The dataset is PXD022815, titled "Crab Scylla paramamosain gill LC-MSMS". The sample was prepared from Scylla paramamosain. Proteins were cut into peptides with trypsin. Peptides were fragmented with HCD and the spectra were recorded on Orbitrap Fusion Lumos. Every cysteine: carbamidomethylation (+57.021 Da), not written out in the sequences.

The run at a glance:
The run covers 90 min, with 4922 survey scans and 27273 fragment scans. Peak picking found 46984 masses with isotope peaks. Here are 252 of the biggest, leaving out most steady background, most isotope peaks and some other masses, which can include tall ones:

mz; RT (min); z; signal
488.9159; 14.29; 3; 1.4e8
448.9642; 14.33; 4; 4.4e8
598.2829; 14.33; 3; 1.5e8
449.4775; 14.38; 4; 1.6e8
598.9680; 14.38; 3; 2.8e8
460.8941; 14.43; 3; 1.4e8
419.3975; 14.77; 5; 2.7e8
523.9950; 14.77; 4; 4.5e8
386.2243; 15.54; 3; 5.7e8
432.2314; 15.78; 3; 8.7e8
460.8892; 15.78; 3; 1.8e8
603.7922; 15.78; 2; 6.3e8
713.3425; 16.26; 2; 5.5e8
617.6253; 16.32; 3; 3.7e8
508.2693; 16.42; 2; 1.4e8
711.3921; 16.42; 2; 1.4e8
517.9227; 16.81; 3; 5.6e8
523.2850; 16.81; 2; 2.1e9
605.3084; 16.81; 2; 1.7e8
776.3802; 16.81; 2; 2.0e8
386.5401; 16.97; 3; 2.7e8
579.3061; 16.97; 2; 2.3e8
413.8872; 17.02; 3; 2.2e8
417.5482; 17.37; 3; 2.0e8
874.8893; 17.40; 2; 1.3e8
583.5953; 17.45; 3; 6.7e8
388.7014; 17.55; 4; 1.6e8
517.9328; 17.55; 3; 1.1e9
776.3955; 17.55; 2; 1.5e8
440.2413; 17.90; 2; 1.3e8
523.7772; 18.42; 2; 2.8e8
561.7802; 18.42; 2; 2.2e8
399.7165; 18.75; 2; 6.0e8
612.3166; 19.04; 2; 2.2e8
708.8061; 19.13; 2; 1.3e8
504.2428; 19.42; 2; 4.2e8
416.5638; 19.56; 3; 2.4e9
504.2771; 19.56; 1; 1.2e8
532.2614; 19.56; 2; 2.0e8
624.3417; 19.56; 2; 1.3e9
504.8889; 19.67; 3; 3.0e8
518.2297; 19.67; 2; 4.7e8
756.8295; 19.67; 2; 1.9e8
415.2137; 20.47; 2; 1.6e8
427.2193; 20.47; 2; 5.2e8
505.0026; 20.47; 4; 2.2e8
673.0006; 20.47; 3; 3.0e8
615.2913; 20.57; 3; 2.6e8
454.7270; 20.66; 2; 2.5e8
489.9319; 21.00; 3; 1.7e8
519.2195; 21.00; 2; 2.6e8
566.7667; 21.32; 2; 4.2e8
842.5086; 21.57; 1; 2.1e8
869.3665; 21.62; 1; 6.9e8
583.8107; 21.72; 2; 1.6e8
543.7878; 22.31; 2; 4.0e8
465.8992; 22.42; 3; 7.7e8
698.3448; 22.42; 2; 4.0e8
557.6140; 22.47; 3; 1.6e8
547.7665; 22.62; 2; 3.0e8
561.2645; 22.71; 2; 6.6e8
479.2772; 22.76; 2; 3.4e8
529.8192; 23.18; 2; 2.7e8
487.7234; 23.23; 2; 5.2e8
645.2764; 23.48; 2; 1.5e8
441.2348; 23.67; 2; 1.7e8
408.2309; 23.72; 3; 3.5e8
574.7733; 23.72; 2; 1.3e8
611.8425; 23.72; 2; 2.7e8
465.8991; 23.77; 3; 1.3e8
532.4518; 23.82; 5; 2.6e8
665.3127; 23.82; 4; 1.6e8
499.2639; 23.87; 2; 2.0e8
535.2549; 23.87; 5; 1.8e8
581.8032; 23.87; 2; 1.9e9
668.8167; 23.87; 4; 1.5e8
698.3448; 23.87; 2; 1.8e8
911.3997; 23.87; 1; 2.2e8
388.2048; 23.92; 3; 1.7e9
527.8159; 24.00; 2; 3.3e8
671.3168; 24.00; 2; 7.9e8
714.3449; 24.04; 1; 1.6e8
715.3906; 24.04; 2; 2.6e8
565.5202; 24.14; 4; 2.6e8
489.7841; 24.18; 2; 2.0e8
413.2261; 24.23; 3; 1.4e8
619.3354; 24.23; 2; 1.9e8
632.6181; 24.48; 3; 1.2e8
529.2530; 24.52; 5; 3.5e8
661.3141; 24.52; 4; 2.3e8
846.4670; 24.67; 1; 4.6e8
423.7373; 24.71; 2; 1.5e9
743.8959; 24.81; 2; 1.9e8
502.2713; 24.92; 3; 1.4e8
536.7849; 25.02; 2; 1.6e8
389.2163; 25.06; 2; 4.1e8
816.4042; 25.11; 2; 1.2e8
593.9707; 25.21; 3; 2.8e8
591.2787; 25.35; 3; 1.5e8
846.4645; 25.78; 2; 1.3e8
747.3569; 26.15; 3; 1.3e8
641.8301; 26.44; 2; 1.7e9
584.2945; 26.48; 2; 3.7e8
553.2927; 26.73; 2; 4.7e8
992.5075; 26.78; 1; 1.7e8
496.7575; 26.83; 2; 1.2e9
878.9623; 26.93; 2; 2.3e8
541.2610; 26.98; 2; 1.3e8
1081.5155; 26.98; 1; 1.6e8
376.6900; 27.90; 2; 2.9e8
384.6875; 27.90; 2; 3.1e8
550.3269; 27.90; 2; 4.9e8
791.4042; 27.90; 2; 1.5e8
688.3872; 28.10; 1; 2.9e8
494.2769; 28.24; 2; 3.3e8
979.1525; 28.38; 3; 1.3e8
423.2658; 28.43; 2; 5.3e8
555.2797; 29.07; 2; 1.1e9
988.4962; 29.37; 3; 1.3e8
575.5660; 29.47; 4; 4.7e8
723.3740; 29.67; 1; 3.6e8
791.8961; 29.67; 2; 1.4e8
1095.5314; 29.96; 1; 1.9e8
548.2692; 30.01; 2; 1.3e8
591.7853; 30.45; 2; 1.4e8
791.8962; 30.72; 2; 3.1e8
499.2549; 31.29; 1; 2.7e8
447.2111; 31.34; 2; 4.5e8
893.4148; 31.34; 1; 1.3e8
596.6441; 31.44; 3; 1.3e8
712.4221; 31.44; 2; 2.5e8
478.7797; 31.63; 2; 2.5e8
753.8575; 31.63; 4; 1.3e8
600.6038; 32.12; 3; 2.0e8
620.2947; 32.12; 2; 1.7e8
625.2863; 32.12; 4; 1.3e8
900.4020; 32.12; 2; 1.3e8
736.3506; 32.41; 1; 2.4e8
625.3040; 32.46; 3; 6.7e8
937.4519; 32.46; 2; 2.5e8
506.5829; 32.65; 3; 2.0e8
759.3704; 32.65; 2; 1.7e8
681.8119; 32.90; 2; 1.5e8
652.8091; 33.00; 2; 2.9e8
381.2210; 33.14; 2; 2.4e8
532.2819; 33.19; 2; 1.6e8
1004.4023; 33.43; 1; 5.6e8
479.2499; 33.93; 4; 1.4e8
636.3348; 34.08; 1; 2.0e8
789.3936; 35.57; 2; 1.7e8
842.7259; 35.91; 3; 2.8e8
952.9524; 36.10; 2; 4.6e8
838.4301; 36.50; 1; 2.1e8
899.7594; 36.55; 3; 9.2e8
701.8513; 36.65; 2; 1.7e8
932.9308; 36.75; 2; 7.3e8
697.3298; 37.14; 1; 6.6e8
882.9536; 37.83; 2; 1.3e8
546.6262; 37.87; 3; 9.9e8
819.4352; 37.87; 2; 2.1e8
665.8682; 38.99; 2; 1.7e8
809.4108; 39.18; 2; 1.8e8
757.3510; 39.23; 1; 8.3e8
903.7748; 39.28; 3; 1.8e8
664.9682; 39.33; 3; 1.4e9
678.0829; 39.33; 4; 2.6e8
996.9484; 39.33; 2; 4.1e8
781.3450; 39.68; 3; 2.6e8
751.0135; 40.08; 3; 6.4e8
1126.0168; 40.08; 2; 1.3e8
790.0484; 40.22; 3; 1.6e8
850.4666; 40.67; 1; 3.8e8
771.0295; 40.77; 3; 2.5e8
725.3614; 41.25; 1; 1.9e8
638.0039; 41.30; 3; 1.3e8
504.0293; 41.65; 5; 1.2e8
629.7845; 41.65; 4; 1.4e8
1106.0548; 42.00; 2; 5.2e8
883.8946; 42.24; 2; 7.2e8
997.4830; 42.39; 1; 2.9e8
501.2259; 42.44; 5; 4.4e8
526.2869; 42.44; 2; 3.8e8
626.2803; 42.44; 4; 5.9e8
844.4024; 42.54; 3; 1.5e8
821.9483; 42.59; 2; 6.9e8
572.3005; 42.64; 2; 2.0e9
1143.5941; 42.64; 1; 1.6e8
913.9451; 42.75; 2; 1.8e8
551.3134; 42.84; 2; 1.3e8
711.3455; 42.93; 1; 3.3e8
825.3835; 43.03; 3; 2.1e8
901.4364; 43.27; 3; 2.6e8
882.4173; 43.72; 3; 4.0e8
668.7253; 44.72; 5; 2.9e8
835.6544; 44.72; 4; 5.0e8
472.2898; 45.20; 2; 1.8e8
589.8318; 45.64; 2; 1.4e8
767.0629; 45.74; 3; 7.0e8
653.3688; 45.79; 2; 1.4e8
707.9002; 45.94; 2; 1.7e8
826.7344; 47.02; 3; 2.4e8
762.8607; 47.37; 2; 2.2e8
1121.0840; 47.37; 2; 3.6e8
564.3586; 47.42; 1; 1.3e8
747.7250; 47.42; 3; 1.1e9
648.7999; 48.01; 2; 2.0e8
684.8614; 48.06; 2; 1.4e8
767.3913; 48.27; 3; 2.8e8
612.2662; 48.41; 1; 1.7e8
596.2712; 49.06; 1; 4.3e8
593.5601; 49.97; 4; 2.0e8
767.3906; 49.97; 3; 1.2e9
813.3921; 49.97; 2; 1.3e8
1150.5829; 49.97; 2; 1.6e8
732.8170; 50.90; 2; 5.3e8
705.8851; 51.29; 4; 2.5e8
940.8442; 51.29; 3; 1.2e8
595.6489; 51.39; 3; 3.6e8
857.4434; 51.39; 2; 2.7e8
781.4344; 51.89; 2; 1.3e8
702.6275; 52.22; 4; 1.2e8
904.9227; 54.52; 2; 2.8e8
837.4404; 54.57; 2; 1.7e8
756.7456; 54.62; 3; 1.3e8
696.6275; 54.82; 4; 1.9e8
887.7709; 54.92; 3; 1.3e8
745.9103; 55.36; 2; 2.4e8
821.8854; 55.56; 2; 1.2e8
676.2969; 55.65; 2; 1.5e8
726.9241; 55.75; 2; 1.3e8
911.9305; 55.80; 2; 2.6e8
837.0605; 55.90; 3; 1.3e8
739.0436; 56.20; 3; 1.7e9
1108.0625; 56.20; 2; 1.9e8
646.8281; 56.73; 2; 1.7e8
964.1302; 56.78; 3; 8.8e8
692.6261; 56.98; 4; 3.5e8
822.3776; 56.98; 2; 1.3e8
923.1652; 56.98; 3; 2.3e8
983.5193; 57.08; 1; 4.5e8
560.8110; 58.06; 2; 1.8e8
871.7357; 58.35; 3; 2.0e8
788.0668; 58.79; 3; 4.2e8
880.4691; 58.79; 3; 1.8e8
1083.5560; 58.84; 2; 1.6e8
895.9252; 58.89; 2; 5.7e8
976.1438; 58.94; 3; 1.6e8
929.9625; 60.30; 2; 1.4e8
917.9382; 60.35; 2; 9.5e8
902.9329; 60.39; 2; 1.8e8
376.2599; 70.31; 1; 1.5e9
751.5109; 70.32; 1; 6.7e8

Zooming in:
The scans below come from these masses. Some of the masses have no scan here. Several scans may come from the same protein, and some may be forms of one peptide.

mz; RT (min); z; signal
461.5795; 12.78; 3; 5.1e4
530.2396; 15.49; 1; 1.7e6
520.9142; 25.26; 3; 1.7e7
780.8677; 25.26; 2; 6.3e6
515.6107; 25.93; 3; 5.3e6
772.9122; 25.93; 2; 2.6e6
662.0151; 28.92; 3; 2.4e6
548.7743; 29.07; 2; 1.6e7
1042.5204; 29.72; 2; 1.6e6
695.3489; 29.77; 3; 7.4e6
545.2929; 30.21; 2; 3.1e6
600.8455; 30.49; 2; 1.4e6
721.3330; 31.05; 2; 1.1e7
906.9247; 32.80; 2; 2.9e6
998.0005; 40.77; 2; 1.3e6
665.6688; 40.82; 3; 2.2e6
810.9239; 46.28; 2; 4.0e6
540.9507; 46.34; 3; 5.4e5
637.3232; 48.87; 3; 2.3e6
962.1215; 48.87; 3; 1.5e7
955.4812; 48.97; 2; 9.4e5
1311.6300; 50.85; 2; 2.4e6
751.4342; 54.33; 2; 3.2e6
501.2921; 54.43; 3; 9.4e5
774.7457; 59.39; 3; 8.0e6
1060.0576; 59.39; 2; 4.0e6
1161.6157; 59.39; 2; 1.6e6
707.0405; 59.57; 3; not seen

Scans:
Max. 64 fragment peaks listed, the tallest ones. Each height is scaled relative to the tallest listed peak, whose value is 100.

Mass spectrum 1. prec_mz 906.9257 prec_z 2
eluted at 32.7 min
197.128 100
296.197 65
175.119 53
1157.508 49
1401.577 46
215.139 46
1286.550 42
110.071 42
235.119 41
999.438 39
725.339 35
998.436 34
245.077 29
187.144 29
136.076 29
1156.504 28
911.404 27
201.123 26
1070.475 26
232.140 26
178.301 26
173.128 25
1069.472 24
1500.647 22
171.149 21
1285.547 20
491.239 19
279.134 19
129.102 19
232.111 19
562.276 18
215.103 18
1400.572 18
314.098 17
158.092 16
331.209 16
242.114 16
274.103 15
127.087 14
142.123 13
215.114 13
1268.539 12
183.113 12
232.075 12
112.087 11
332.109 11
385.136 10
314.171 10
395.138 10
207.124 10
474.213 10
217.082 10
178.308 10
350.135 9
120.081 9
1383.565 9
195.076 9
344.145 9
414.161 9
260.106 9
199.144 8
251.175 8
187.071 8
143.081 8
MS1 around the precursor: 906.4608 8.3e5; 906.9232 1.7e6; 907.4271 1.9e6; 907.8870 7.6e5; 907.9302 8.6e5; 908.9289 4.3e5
Rank 1: LTVVDESASGEYACVGR
Confidence: 99%
Close rivals: none close
Protein: Basement membrane-specific heparan sulfate proteoglycan core protein (O3P69_003490, A0AAW0UMJ9)
Explained peaks: 112.087 (Imm-R-NH3), 136.076 (Imm-Y), 158.092 (y1-NH3), 171.149 (internal-VV-CO), 173.128 (internal-TV-CO), 175.119 (y1), 183.113 (internal-TV-H2O), 187.071 (internal-GE), 187.144 (a2), 197.128 (b2-H2O), 199.144 (internal-VV), 201.123 (internal-TV), 215.103 (internal-VD), 215.114 (y2-NH3), 215.139 (b2), 217.082 (internal-ES), 232.075 (internal-AC), 232.111 (internal-CV-CO), 232.140 (y2), 245.077 (internal-DE), 260.106 (internal-CV), 274.103 (internal-SGE), 296.197 (b3-H2O), 314.098 (internal-DES-H2O), 314.171 (internal-VVD), 331.209 (y3), 332.109 (internal-DES), 344.145 (internal-VDE), 350.135 (internal-GEY), 395.138 (internal-YAC), 474.213 (y4-NH3), 491.239 (y4), 562.276 (y5), 725.339 (y6), 911.404 (y8), 998.436 (y9), 999.438 (y9 M+1), 1069.472 (y10), 1070.475 (y10 M+1), 1156.504 (y11), 1285.547 (y12), 1400.572 (y13)

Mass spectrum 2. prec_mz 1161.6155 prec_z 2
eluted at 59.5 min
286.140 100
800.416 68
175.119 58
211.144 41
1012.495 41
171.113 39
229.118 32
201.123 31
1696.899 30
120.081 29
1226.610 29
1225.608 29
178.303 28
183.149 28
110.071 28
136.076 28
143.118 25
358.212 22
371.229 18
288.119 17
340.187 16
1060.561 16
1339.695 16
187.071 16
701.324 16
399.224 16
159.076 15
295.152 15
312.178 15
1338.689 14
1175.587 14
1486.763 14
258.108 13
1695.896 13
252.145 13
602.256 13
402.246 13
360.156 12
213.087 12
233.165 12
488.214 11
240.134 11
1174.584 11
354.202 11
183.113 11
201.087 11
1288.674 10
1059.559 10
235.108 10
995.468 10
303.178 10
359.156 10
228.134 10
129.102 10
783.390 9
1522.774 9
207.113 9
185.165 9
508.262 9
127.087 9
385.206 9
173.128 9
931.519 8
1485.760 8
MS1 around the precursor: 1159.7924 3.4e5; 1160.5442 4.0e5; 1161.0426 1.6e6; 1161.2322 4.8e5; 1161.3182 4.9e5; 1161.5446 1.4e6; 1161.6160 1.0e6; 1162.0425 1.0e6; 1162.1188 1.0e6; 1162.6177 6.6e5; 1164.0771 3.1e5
Rank 1: GLDLVEPLFLGGVPDFQNVHR
Confidence: 99%
Close rivals: none close
Protein: Basement membrane-specific heparan sulfate proteoglycan core protein (O3P69_003490, A0AAW0UMJ9)
Explained peaks: 110.071 (Imm-H), 120.081 (Imm-F), 143.118 (a2), 171.113 (b2), 175.119 (y1), 183.149 (internal-PL-CO), 201.123 (internal-LD-CO), 211.144 (internal-PL), 213.087 (internal-PD), 228.134 (internal-LGG), 229.118 (internal-LD), 286.140 (b3), 295.152 (y2-NH3), 312.178 (y2), 340.187 (internal-EPL), 358.212 (internal-PLF), 360.156 (internal-PDF), 371.229 (a4), 399.224 (b4), 488.214 (internal-PDFQ), 508.262 (y4-NH3), 602.256 (internal-PDFQN), 701.324 (internal-PDFQNV), 783.390 (y6-NH3), 800.416 (y6), 995.468 (y8-NH3), 1012.495 (y8), 1225.608 (y11), 1226.610 (y11 M+1), 1338.689 (y12), 1339.695 (y12 M+1), 1485.760 (y13), 1486.763 (y13 M+1), 1695.896 (y15)

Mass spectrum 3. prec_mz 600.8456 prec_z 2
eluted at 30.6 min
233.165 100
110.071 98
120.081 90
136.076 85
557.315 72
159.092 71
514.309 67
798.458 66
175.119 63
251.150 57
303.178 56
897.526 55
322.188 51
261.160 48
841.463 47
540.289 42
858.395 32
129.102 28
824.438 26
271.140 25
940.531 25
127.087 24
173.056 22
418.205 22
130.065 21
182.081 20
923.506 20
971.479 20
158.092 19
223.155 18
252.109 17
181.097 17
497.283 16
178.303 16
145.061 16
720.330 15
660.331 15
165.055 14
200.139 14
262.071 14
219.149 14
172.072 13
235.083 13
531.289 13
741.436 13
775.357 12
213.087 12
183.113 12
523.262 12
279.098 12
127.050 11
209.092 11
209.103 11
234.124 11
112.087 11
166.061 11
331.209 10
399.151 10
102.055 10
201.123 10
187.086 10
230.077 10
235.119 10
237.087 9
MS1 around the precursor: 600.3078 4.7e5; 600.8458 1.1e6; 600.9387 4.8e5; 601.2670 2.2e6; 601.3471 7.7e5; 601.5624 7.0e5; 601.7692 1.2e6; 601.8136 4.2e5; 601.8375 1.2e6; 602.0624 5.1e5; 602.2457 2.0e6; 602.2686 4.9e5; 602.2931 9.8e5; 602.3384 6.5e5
Rank 1: LFVGNIPK(carb)NR
Confidence: 85%
Close rivals: none close
Protein: RRM domain-containing protein (O3P69_001046, A0AAW0UPR3)
Explained peaks: 112.087 (Imm-R-NH3), 120.081 (Imm-F), 158.092 (y1-NH3), 175.119 (y1), 233.165 (a2), 261.160 (b2), 271.140 (internal-VGN), 531.289 (b5), 540.289 (y4-NH3), 557.315 (y4), 741.436 (b7), 824.438 (y7-NH3), 841.463 (y7), 923.506 (y8-NH3), 940.531 (y8)

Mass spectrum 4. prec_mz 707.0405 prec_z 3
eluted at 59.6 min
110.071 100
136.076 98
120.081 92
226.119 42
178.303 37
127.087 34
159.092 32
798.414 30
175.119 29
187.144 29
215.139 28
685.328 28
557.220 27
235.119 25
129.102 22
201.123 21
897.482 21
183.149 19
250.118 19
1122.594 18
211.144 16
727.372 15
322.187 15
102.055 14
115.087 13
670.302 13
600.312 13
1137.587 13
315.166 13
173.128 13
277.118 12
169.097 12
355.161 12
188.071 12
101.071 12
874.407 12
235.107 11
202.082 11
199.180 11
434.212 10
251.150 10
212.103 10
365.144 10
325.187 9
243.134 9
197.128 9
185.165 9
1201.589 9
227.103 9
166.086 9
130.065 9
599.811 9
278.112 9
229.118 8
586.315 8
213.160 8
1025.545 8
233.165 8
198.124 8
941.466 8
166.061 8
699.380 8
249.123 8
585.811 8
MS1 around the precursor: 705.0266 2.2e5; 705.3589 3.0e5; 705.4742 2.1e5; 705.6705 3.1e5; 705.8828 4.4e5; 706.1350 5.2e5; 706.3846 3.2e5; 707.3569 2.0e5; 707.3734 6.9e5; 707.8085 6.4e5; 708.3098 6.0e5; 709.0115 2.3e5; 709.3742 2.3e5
Rank 1: TLLPQESDIPQVISFEFR
Confidence: 99%
Close rivals: none close
Protein: Basement membrane-specific heparan sulfate proteoglycan core protein (O3P69_003490, A0AAW0UMJ9)
Explained peaks: 101.071 (Imm-Q), 102.055 (Imm-E), 120.081 (Imm-F), 175.119 (y1), 187.144 (a2), 197.128 (b2-H2O), 215.139 (b2), 226.119 (y3(2+)), 322.187 (y2), 325.187 (internal-PQV), 355.161 (internal-PQE), 557.220 (internal-PQESD), 670.302 (internal-PQESDI), 685.328 (y5), 798.414 (y6), 897.482 (y7), 1025.545 (y8), 1122.594 (y9)

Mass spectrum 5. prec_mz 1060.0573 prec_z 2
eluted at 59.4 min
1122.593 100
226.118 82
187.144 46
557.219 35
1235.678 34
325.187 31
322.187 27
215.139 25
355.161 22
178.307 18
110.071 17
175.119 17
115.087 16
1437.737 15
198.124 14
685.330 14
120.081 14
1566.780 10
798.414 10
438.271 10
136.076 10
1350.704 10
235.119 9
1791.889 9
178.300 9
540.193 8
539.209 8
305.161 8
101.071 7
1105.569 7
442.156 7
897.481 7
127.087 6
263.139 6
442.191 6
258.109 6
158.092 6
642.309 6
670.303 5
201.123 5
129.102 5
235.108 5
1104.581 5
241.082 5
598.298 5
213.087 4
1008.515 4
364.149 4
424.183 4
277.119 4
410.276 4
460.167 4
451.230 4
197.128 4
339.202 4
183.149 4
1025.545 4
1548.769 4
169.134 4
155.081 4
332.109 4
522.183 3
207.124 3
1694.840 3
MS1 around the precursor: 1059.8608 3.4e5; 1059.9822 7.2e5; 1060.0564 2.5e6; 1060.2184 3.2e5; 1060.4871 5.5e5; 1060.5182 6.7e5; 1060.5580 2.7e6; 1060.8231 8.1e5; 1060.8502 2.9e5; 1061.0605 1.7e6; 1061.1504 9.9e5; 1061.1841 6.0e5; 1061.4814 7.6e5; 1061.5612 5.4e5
The same neutral mass as scan 4, at another charge and at about the same time. Recurring here: that scan's b2, y1, y2, y5, y6, y7, y8 and y9.
Rank 1: TLLPQESDIPQVISFEFR
Confidence: 99%
Close rivals: none close
Protein: Basement membrane-specific heparan sulfate proteoglycan core protein (O3P69_003490, A0AAW0UMJ9)
Explained peaks: 101.071 (Imm-Q), 120.081 (Imm-F), 158.092 (y1-NH3), 175.119 (y1), 187.144 (a2), 197.128 (b2-H2O), 198.124 (internal-PQ-CO), 201.123 (internal-IS), 215.139 (b2), 226.118 (internal-PQ), 235.108 (internal-SF), 258.109 (internal-QE), 277.119 (internal-FE), 305.161 (y2-NH3), 322.187 (y2), 325.187 (internal-PQV), 332.109 (internal-ESD), 339.202 (internal-LPQ), 355.161 (internal-PQE), 364.149 (internal-SFE), 438.271 (internal-IPQV), 442.191 (internal-PQES), 451.230 (y3), 460.167 (internal-QESD), 557.219 (internal-PQESD), 598.298 (y4), 670.303 (internal-PQESDI), 685.330 (y5), 798.414 (y6), 897.481 (y7), 1008.515 (y8-NH3), 1025.545 (y8), 1104.581 (y9-H2O), 1105.569 (y9-NH3), 1122.593 (y9), 1235.678 (y10), 1350.704 (y11), 1437.737 (y12), 1548.769 (y13-H2O), 1566.780 (y13), 1694.840 (y14), 1791.889 (y15)

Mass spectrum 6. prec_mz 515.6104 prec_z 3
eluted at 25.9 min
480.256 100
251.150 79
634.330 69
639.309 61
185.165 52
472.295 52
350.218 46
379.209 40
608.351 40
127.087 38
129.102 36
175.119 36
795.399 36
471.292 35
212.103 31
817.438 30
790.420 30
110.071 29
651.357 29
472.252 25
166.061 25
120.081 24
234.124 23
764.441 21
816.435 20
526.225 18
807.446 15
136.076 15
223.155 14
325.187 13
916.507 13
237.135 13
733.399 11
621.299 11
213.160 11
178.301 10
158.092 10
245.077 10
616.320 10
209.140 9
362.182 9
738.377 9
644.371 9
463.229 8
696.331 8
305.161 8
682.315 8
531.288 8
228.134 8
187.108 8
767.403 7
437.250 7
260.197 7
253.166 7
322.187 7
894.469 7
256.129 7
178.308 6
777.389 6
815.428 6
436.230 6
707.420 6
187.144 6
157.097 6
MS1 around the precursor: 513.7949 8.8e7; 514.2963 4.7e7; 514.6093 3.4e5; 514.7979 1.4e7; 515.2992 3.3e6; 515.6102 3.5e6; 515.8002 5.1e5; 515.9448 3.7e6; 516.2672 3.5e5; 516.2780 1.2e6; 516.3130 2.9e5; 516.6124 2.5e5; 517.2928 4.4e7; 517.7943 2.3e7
Rank 1: unassigned

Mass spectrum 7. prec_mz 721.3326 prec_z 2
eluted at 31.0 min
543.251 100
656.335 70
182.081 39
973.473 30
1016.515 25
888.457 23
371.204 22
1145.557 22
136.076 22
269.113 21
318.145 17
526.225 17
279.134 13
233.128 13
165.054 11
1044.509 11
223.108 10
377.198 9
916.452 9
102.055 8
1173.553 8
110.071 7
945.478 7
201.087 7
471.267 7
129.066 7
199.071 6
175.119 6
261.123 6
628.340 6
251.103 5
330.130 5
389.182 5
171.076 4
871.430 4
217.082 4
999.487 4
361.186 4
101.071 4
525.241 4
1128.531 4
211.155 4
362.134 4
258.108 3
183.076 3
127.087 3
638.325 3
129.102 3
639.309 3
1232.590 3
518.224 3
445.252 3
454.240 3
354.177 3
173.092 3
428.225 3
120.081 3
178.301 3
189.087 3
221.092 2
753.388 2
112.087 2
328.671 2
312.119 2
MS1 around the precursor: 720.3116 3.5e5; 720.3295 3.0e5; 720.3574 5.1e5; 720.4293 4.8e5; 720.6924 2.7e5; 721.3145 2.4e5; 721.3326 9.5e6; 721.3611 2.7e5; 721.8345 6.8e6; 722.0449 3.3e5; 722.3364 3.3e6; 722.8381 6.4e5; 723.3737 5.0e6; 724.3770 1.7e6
Rank 1: RVDGDLPYGAESY
Confidence: 99%
Close rivals: none close
Protein: Basement membrane-specific heparan sulfate proteoglycan core protein (O3P69_003490, A0AAW0UMJ9)
Explained peaks: 101.071 (internal-GA-CO), 102.055 (Imm-E), 112.087 (Imm-R-NH3), 129.066 (internal-GA), 136.076 (Imm-Y), 173.092 (internal-AE-CO), 182.081 (y1), 183.076 (internal-AE-H2O), 189.087 (internal-ES-CO), 199.071 (internal-ES-H2O), 201.087 (internal-AE), 217.082 (internal-ES), 221.092 (internal-YG), 233.128 (internal-PY-CO), 251.103 (y2-H2O), 258.108 (internal-GAE), 261.123 (internal-PY), 269.113 (y2), 318.145 (internal-PYG), 328.671 (b6(2+)), 354.177 (b3-NH3), 371.204 (b3), 377.198 (b7(2+)), 389.182 (internal-PYGA), 428.225 (b4), 518.224 (internal-PYGAE), 525.241 (b5-H2O), 526.225 (b5-NH3), 543.251 (b5), 628.340 (a6), 638.325 (b6-H2O), 639.309 (b6-NH3), 656.335 (b6), 753.388 (b7), 888.457 (a8), 916.452 (b8), 945.478 (a9), 973.473 (b9), 1016.515 (a10), 1044.509 (b10), 1145.557 (a11), 1173.553 (b11)

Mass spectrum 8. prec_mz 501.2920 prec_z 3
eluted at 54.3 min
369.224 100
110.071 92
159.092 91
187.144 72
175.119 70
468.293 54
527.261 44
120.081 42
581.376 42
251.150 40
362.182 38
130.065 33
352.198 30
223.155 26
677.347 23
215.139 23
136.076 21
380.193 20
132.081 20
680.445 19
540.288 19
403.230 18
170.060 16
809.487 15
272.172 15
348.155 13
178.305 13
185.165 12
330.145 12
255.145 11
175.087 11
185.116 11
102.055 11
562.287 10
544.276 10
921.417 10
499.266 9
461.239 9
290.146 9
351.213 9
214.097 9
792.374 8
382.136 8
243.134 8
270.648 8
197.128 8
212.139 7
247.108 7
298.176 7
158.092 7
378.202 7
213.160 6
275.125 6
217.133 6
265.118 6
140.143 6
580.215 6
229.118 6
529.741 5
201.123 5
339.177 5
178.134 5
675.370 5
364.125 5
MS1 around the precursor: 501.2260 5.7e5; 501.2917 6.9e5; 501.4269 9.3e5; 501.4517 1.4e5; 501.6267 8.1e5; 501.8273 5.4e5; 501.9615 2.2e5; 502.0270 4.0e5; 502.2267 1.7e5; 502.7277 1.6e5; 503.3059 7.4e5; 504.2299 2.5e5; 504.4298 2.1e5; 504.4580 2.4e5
Rank 1: TIYTTIEVLVPPR
Confidence: 99%
Close rivals: none close
Protein: Basement membrane-specific heparan sulfate proteoglycan core protein (O3P69_003490, A0AAW0UMJ9)
Explained peaks: 102.055 (Imm-E), 136.076 (Imm-Y), 158.092 (y1-NH3), 175.119 (y1), 185.116 (y3(2+)), 185.165 (internal-VL-CO), 187.144 (a2), 197.128 (b2-H2O), 201.123 (internal-EV-CO), 213.160 (internal-VL), 215.139 (b2), 229.118 (internal-EV), 243.134 (internal-IE), 247.108 (internal-YT-H2O), 255.145 (y2-NH3), 265.118 (internal-YT), 272.172 (y2), 351.213 (y3-H2O), 352.198 (y3-NH3), 369.224 (y3), 378.202 (b3), 461.239 (b4-H2O), 468.293 (y4), 562.287 (b5-H2O), 581.376 (y5), 675.370 (b6-H2O), 680.445 (y6), 809.487 (y7)

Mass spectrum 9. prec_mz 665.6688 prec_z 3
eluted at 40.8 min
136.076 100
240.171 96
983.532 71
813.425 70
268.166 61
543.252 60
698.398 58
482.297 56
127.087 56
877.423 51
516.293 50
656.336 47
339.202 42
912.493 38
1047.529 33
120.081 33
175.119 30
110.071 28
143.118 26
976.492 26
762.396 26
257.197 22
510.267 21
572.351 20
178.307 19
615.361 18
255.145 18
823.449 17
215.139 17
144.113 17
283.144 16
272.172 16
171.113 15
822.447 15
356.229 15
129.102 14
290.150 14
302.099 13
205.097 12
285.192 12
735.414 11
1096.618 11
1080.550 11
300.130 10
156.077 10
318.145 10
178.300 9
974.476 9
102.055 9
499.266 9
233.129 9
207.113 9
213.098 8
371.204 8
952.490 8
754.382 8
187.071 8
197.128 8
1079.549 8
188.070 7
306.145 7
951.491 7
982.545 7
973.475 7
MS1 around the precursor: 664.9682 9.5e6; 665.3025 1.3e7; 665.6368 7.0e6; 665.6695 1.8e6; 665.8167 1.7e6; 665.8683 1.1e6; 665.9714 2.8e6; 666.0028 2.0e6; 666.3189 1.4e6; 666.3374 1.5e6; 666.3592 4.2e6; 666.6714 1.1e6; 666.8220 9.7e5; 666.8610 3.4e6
Compared with scan 7, this peptide measures about 553.33 Da heavier. Shared peaks include that scan's b3, b5, b6 and b9. Moved by the same mass: that scan's y1 to 735.414 (y6 here), y2 to 822.447 (y7 here).
Rank 1: RVDGDLPYGAESYGNILR
Confidence: 99%
Close rivals: none close
Protein: Basement membrane-specific heparan sulfate proteoglycan core protein (O3P69_003490, A0AAW0UMJ9)
Explained peaks: 102.055 (Imm-E), 120.081 (b2-NH3(2+)), 136.076 (Imm-Y), 175.119 (y1), 318.145 (internal-PYG), 371.204 (b3), 543.252 (b5), 572.351 (y5), 656.336 (b6), 735.414 (y6), 822.447 (y7), 951.491 (y8), 952.490 (y8 M+1), 973.475 (b9), 1079.549 (y10)

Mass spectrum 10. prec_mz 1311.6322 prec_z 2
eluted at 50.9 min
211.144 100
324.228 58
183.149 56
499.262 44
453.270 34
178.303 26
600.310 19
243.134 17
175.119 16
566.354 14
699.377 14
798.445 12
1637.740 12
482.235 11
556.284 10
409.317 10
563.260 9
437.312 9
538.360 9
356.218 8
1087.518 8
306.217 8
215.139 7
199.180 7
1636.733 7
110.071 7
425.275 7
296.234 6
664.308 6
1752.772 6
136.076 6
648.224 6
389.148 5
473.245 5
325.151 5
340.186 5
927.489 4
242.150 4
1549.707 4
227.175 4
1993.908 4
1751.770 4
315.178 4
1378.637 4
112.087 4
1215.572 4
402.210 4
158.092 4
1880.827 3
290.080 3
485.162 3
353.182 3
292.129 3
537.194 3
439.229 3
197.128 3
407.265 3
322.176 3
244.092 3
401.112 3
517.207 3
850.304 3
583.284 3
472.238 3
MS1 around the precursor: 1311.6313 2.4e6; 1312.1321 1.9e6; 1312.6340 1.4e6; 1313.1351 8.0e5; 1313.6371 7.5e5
Rank 1: LPLIEIQDSGNYQCEVVTPSGM(ox)R
Confidence: 70%
Close rivals: none close
Protein: Basement membrane-specific heparan sulfate proteoglycan core protein (O3P69_003490, A0AAW0UMJ9), if the peptide is right
Explained peaks: 112.087 (Imm-R-NH3), 136.076 (Imm-Y), 158.092 (y1-NH3), 175.119 (y1), 183.149 (a2), 199.180 (internal-LI-CO), 211.144 (b2), 215.139 (internal-IE-CO), 227.175 (internal-LI), 242.150 (internal-IQ), 243.134 (internal-IE), 244.092 (internal-QD), 290.080 (internal-CE), 292.129 (internal-YQ), 296.234 (a3), 306.217 (b3-H2O), 315.178 (y3-CH4SO), 324.228 (b3), 356.218 (internal-LIE), 389.148 (internal-CEV), 402.210 (y4-CH4SO), 409.317 (a4), 437.312 (b4), 453.270 (internal-PLIE), 499.262 (y5-CH4SO), 517.207 (internal-QCEV), 538.360 (a5), 563.260 (y5), 566.354 (b5), 600.310 (y6-CH4SO), 664.308 (y6), 699.377 (y7-CH4SO), 798.445 (y8-CH4SO), 927.489 (y9-CH4SO), 1087.518 (y10-CH4SO), 1215.572 (y11-CH4SO), 1378.637 (y12-CH4SO), 1549.707 (y14-CH4SO), 1636.733 (y15-CH4SO), 1637.740 (y15-CH4SO M+1), 1751.770 (y16-CH4SO), 1752.772 (y16-CH4SO M+1)

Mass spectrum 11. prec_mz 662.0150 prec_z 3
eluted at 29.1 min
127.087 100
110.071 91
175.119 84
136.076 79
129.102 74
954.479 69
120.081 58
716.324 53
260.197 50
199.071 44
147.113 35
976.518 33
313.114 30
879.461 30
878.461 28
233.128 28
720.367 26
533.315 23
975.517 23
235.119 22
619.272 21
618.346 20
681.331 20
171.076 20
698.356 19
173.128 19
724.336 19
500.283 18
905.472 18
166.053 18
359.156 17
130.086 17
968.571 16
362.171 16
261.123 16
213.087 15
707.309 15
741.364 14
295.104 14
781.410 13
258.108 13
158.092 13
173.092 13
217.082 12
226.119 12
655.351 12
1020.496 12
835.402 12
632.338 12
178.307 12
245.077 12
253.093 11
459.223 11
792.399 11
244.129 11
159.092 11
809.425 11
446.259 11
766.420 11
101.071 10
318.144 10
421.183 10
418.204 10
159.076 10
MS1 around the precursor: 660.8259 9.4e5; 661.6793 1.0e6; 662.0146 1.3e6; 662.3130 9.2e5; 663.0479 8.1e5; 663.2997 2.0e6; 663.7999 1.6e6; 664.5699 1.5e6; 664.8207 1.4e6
Rank 1: unidentified

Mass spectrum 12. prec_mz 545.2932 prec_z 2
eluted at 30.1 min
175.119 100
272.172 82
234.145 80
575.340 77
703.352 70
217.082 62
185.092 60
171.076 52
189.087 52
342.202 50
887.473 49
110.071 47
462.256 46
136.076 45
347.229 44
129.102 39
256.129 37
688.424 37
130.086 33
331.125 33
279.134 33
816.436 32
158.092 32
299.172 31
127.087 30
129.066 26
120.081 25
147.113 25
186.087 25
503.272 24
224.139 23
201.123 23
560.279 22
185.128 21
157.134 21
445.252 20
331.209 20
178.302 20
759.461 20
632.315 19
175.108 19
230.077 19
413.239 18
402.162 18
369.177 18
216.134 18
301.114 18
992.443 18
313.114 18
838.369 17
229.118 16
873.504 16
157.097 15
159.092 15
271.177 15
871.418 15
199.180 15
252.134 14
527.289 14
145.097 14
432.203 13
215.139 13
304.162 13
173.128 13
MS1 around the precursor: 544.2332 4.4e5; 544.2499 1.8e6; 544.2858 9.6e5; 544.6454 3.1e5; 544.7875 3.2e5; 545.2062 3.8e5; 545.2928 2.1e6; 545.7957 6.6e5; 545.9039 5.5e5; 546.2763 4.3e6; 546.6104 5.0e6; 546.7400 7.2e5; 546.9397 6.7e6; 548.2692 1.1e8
Rank 1: TDNAILDISK
Confidence: 99%
Close rivals: none close
Protein: Basement membrane-specific heparan sulfate proteoglycan core protein (O3P69_003490, A0AAW0UMJ9)
Explained peaks: 129.102 (y1-H2O), 130.086 (y1-NH3), 147.113 (y1), 189.087 (a2), 216.134 (y2-H2O), 217.082 (b2), 234.145 (y2), 299.172 (internal-NAI), 301.114 (internal-DNA), 313.114 (b3-H2O), 331.125 (b3), 342.202 (internal-ILD), 347.229 (y3), 402.162 (b4), 413.239 (internal-AILD), 462.256 (y4), 575.340 (y5), 688.424 (y6), 759.461 (y7), 873.504 (y8)

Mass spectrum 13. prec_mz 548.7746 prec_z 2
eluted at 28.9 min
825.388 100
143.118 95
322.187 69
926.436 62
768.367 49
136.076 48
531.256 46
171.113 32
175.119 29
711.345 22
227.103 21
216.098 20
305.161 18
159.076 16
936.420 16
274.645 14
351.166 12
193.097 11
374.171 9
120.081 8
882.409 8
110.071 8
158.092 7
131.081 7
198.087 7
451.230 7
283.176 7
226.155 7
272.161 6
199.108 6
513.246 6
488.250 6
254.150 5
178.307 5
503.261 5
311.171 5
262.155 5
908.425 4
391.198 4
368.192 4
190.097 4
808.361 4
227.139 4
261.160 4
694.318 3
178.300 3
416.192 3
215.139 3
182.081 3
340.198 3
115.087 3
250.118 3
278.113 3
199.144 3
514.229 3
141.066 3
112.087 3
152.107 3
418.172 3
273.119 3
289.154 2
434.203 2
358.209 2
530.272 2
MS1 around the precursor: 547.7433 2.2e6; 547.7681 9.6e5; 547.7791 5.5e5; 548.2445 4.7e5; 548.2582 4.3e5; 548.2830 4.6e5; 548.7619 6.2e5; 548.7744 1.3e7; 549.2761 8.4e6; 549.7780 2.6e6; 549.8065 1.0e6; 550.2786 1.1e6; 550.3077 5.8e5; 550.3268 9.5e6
Rank 1: GLTGGYPEFR
Confidence: 99%
Close rivals: none close
Protein: Basement membrane-specific heparan sulfate proteoglycan core protein (O3P69_003490, A0AAW0UMJ9)
Explained peaks: 112.087 (Imm-R-NH3), 120.081 (Imm-F), 131.081 (internal-TG-CO), 136.076 (Imm-Y), 141.066 (internal-TG-H2O), 143.118 (a2), 158.092 (y1-NH3), 159.076 (internal-TG), 171.113 (b2), 175.119 (y1), 198.087 (internal-TGG-H2O), 199.108 (internal-PE-CO), 215.139 (internal-LT), 216.098 (internal-TGG), 227.103 (internal-PE), 254.150 (b3-H2O), 272.161 (b3), 278.113 (internal-GGY), 305.161 (y2-NH3), 311.171 (b4-H2O), 322.187 (y2), 368.192 (b5-H2O), 374.171 (internal-PEF), 434.203 (y3-NH3), 451.230 (y3), 530.272 (y4-H2O), 531.256 (b6-H2O), 694.318 (y5-NH3), 711.345 (y5), 768.367 (y6), 808.361 (y7-NH3), 825.388 (y7), 908.425 (y8-H2O), 926.436 (y8)

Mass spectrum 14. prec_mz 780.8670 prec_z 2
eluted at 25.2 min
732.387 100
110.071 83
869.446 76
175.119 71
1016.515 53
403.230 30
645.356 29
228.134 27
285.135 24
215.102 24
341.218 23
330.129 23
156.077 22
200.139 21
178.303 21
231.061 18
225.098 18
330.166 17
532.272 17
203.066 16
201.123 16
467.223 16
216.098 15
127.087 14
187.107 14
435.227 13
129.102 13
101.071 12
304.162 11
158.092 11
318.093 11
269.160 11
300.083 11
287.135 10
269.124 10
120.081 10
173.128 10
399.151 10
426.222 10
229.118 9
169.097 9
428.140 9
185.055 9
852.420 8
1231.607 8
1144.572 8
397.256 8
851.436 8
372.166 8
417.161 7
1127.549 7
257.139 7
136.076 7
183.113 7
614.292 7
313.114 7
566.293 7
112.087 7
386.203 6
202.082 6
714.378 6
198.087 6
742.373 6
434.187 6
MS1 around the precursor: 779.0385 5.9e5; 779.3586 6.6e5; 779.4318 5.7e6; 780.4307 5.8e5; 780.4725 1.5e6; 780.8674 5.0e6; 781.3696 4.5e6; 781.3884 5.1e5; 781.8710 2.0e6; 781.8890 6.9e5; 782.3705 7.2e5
Rank 1: VDDSQFHSLEVER
Confidence: 99%
Close rivals: none close
Protein: Basement membrane-specific heparan sulfate proteoglycan core protein (O3P69_003490, A0AAW0UMJ9)
Explained peaks: 101.071 (Imm-Q), 110.071 (Imm-H), 112.087 (Imm-R-NH3), 120.081 (Imm-F), 158.092 (y1-NH3), 173.128 (internal-SL-CO), 175.119 (y1), 183.113 (internal-SL-H2O), 185.055 (internal-DS-H2O), 187.107 (a2), 198.087 (internal-SQ-H2O), 201.123 (internal-SL), 203.066 (internal-DS), 215.102 (b2), 216.098 (internal-SQ), 225.098 (internal-HS), 229.118 (internal-EV), 231.061 (internal-DD), 257.139 (internal-FH-CO), 285.135 (internal-FH), 287.135 (y2-NH3), 300.083 (internal-DDS-H2O), 304.162 (y2), 318.093 (internal-DDS), 330.129 (b3), 330.166 (internal-SLE), 372.166 (internal-FHS), 386.203 (y3-NH3), 399.151 (b4-H2O), 403.230 (y3), 417.161 (b4), 426.222 (y7-H2O(2+)), 435.227 (y7(2+)), 467.223 (internal-HSLE), 532.272 (y4), 645.356 (y5), 714.378 (y6-H2O), 732.387 (y6), 851.436 (y7-H2O), 852.420 (y7-NH3), 869.446 (y7), 1016.515 (y8), 1127.549 (y9-NH3), 1144.572 (y9), 1231.607 (y10)

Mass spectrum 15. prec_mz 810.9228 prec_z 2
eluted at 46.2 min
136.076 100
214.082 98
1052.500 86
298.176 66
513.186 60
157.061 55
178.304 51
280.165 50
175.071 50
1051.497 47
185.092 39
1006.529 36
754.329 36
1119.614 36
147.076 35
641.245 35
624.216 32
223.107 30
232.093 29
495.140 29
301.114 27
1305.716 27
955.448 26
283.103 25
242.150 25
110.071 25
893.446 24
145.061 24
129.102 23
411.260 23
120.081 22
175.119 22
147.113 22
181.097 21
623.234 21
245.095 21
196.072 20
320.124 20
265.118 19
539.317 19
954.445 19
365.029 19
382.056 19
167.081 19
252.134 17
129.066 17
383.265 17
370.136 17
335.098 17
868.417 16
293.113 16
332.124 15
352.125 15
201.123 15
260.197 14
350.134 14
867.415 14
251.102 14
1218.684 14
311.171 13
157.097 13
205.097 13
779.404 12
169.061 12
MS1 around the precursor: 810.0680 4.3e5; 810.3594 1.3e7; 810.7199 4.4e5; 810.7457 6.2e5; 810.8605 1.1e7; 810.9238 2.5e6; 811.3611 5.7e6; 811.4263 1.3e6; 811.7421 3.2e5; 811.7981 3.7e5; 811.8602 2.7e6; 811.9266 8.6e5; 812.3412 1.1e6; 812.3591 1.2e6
Rank 1: M(ox)PASVIINGGELTFR
Confidence: 90%
Close rivals: none close
Protein: Basement membrane-specific heparan sulfate proteoglycan core protein (O3P69_003490, A0AAW0UMJ9)
Explained peaks: 120.081 (Imm-F), 175.119 (y1), 181.097 (b2-CH4SO), 245.095 (b2), 252.134 (b3-CH4SO), 779.404 (y7), 893.446 (y8), 1006.529 (y9), 1119.614 (y10), 1218.684 (y11), 1305.716 (y12)

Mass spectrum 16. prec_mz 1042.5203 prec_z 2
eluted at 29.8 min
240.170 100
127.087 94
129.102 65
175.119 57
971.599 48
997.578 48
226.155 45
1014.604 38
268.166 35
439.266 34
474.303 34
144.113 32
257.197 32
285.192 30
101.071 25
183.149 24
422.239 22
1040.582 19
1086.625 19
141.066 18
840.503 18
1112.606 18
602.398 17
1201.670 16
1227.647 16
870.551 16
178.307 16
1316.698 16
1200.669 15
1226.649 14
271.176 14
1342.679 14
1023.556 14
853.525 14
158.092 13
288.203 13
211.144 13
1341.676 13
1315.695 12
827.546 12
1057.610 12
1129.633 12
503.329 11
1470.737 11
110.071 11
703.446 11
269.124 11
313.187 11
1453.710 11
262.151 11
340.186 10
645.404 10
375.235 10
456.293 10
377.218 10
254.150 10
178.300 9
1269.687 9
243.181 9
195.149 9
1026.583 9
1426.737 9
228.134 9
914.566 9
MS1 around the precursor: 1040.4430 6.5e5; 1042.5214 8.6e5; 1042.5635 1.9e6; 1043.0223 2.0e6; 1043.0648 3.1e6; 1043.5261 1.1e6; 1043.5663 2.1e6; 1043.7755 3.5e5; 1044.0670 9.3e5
Rank 1: none found

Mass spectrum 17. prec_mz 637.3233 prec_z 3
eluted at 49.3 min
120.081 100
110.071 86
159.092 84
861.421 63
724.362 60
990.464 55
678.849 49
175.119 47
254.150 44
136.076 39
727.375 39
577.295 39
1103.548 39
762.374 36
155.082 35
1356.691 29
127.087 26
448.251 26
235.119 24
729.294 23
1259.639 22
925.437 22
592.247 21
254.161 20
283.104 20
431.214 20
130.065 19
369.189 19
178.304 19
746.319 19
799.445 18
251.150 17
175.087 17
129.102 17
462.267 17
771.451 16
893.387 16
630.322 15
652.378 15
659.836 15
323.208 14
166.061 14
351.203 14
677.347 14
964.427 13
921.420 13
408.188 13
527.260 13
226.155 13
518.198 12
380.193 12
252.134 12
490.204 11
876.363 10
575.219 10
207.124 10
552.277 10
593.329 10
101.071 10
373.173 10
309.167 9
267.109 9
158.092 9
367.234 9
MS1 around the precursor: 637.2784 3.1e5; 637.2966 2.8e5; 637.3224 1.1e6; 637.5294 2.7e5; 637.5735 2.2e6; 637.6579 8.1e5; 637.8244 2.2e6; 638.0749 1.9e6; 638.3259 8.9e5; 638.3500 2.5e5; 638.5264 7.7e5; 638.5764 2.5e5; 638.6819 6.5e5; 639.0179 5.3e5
Rank 1: RPN(deam)GLLFWYGQDSTVR
Confidence: 98%
Close rivals: none close
Protein: Basement membrane-specific heparan sulfate proteoglycan core protein (O3P69_003490, A0AAW0UMJ9)
Explained peaks: 101.071 (Imm-Q), 120.081 (Imm-F), 136.076 (Imm-Y), 158.092 (y1-NH3), 159.092 (Imm-W), 175.119 (y1), 254.161 (b2), 369.189 (b3), 462.267 (y4), 577.295 (y5), 652.378 (b6), 762.374 (y7), 771.451 (a7), 799.445 (b7), 925.437 (y8)

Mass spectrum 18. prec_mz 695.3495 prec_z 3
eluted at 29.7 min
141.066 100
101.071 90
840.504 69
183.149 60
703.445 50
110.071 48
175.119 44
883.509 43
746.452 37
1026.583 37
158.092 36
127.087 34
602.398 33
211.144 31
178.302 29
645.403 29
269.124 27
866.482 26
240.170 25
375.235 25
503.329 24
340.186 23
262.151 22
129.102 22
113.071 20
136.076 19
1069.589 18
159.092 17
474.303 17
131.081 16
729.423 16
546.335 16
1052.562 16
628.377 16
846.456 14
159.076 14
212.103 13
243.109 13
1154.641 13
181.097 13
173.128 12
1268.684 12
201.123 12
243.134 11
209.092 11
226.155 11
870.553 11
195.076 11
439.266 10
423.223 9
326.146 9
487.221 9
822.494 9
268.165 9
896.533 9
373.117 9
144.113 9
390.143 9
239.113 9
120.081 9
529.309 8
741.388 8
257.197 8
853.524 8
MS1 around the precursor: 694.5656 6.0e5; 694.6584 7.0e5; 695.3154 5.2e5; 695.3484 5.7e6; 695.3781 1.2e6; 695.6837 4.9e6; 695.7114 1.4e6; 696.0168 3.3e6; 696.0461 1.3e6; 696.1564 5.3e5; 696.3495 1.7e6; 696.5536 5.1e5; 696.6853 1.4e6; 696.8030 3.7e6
Rank 1: unknown

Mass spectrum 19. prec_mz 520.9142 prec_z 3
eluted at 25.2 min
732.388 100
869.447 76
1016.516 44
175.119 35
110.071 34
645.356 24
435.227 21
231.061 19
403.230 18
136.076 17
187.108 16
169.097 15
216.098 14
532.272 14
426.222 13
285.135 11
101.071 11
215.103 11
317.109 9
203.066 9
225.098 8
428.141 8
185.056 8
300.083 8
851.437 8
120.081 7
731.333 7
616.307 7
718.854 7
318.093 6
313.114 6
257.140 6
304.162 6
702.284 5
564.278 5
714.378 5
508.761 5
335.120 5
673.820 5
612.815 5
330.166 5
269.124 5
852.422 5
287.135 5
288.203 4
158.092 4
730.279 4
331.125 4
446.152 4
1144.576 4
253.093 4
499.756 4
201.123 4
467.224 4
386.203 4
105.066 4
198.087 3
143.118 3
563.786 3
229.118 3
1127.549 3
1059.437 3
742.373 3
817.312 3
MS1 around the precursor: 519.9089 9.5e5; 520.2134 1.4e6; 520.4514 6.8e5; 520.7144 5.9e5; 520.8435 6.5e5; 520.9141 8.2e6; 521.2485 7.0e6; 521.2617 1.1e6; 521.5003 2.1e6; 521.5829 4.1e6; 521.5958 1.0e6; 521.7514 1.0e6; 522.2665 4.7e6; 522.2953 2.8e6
The same neutral mass as scan 14, in a different charge state and at about the same time. Shared peaks include that scan's y3, y4, y5, y6, y7, y7(2+), y8 and y9.
Rank 1: VDDSQFHSLEVER
Confidence: 99%
Close rivals: none close
Protein: Basement membrane-specific heparan sulfate proteoglycan core protein (O3P69_003490, A0AAW0UMJ9)
Explained peaks: 101.071 (Imm-Q), 110.071 (Imm-H), 120.081 (Imm-F), 158.092 (y1-NH3), 175.119 (y1), 185.056 (internal-DS-H2O), 187.108 (a2), 198.087 (internal-SQ-H2O), 201.123 (internal-SL), 203.066 (internal-DS), 215.103 (b2), 216.098 (internal-SQ), 225.098 (internal-HS), 229.118 (internal-EV), 231.061 (internal-DD), 257.140 (internal-FH-CO), 285.135 (internal-FH), 287.135 (y2-NH3), 300.083 (internal-DDS-H2O), 304.162 (y2), 313.114 (internal-DSQ-H2O), 318.093 (internal-DDS), 330.166 (internal-SLE), 331.125 (internal-DSQ), 386.203 (y3-NH3), 403.230 (y3), 426.222 (y7-H2O(2+)), 435.227 (y7(2+)), 446.152 (internal-DDSQ), 467.224 (internal-HSLE), 499.756 (y8-H2O(2+)), 508.761 (y8(2+)), 532.272 (y4), 563.786 (y9-H2O(2+)), 564.278 (y9-NH3(2+)), 616.307 (y10(2+)), 645.356 (y5), 673.820 (y11(2+)), 714.378 (y6-H2O), 731.333 (y12(2+)), 732.388 (y6), 851.437 (y7-H2O), 852.422 (y7-NH3), 869.447 (y7), 1016.516 (y8), 1127.549 (y9-NH3), 1144.576 (y9)

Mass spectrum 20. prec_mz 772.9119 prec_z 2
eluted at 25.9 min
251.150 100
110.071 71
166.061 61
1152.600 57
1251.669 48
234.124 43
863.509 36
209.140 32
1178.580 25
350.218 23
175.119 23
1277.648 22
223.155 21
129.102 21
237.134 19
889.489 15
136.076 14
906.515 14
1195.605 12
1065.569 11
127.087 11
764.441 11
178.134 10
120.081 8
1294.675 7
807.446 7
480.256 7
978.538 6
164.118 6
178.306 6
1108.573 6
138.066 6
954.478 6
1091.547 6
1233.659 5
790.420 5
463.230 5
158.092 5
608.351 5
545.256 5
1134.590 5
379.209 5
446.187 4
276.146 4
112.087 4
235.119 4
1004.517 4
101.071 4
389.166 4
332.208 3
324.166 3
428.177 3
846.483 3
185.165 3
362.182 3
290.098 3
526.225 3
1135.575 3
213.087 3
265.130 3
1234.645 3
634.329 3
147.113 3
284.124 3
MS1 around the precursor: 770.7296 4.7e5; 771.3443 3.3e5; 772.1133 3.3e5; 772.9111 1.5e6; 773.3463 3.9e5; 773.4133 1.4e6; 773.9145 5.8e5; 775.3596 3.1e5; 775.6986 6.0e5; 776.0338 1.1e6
Rank 1: no reliable match

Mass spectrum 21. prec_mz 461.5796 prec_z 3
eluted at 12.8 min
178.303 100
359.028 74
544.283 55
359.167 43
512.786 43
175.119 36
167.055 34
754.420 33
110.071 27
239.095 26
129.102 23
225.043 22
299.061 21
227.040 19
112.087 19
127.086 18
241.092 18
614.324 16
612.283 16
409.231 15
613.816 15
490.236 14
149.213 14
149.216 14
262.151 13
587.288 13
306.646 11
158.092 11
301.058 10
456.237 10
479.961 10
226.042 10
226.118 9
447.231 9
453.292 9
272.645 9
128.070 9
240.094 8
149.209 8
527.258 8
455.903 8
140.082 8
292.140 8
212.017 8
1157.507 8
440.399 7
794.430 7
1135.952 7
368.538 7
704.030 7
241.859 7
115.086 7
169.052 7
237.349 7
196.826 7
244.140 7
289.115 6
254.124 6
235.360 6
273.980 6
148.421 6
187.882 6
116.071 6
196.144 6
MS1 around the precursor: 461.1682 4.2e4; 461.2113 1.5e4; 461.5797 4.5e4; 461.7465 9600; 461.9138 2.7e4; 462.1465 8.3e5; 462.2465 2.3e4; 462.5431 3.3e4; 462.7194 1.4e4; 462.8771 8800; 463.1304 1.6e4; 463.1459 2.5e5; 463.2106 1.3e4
Rank 1: RSDNRPLPQGSR
Confidence: 99%
Close rivals: none close
Protein: Basement membrane-specific heparan sulfate proteoglycan core protein (O3P69_003490, A0AAW0UMJ9)
Explained peaks: 112.087 (Imm-R-NH3), 158.092 (y1-NH3), 175.119 (y1), 244.140 (b2), 262.151 (y2), 272.645 (y5(2+)), 306.646 (b5-NH3(2+)), 359.167 (b3), 447.231 (y4), 455.903 (precursor-NH3(3+)), 456.237 (precursor-NH3(3+) M+1), 512.786 (y9(2+)), 527.258 (y5-NH3), 544.283 (y5), 612.283 (b5-NH3), 613.816 (y11(2+)), 614.324 (y11(2+) M+1), 754.420 (y7)

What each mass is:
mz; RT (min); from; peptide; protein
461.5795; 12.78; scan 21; RSDNRPLPQGSR; Basement membrane-specific heparan sulfate proteoglycan core protein (A0AAW0UMJ9)
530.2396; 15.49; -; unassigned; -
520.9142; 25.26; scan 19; VDDSQFHSLEVER; Basement membrane-specific heparan sulfate proteoglycan core protein (A0AAW0UMJ9)
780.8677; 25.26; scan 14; VDDSQFHSLEVER; Basement membrane-specific heparan sulfate proteoglycan core protein (A0AAW0UMJ9)
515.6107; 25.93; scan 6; unassigned; -
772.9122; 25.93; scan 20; unassigned; -
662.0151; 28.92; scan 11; unassigned; -
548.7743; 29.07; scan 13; GLTGGYPEFR; Basement membrane-specific heparan sulfate proteoglycan core protein (A0AAW0UMJ9)
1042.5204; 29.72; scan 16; unassigned; -
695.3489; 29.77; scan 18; unassigned; -
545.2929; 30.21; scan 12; TDNAILDISK; Basement membrane-specific heparan sulfate proteoglycan core protein (A0AAW0UMJ9)
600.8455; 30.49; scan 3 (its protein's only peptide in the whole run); LFVGNIPK(carb)NR; RRM domain-containing protein (A0AAW0UPR3) (rests on one peptide)
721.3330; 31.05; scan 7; RVDGDLPYGAESY; Basement membrane-specific heparan sulfate proteoglycan core protein (A0AAW0UMJ9)
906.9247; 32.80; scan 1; LTVVDESASGEYACVGR; Basement membrane-specific heparan sulfate proteoglycan core protein (A0AAW0UMJ9)
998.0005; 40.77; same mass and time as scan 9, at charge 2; RVDGDLPYGAESYGNILR; Basement membrane-specific heparan sulfate proteoglycan core protein (A0AAW0UMJ9)
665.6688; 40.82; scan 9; RVDGDLPYGAESYGNILR; Basement membrane-specific heparan sulfate proteoglycan core protein (A0AAW0UMJ9)
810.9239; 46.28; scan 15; M(ox)PASVIINGGELTFR; Basement membrane-specific heparan sulfate proteoglycan core protein (A0AAW0UMJ9)
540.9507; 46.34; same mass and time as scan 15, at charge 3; M(ox)PASVIINGGELTFR; Basement membrane-specific heparan sulfate proteoglycan core protein (A0AAW0UMJ9)
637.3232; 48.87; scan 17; RPN(deam)GLLFWYGQDSTVR; Basement membrane-specific heparan sulfate proteoglycan core protein (A0AAW0UMJ9)
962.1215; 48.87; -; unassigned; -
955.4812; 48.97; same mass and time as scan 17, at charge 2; RPN(deam)GLLFWYGQDSTVR; Basement membrane-specific heparan sulfate proteoglycan core protein (A0AAW0UMJ9)
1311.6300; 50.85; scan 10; LPLIEIQDSGNYQCEVVTPSGM(ox)R (uncertain); Basement membrane-specific heparan sulfate proteoglycan core protein (A0AAW0UMJ9), if the peptide is right
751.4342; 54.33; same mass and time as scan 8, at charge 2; TIYTTIEVLVPPR; Basement membrane-specific heparan sulfate proteoglycan core protein (A0AAW0UMJ9)
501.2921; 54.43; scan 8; TIYTTIEVLVPPR; Basement membrane-specific heparan sulfate proteoglycan core protein (A0AAW0UMJ9)
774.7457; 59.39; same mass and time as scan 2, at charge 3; GLDLVEPLFLGGVPDFQNVHR; Basement membrane-specific heparan sulfate proteoglycan core protein (A0AAW0UMJ9)
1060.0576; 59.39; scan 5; TLLPQESDIPQVISFEFR; Basement membrane-specific heparan sulfate proteoglycan core protein (A0AAW0UMJ9)
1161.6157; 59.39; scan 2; GLDLVEPLFLGGVPDFQNVHR; Basement membrane-specific heparan sulfate proteoglycan core protein (A0AAW0UMJ9)
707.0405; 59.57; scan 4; TLLPQESDIPQVISFEFR; Basement membrane-specific heparan sulfate proteoglycan core protein (A0AAW0UMJ9)

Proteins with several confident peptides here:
- Scans 1, 2, 4, 5, 7, 8, 9, 12, 13, 14, 15, 17, 19 and 21: 12 peptides of Basement membrane-specific heparan sulfate proteoglycan core protein (O3P69_003490, A0AAW0UMJ9). These scans cover residues 1624-1635, 1643-1659, 1669-1681, 1720-1734, 1892-1909, 1995-2004, 2080-2089, 2142-2162, 2557-2574, 2577-2592 and 2627-2639 of its 2735 residues. Scan 10 may belong here too.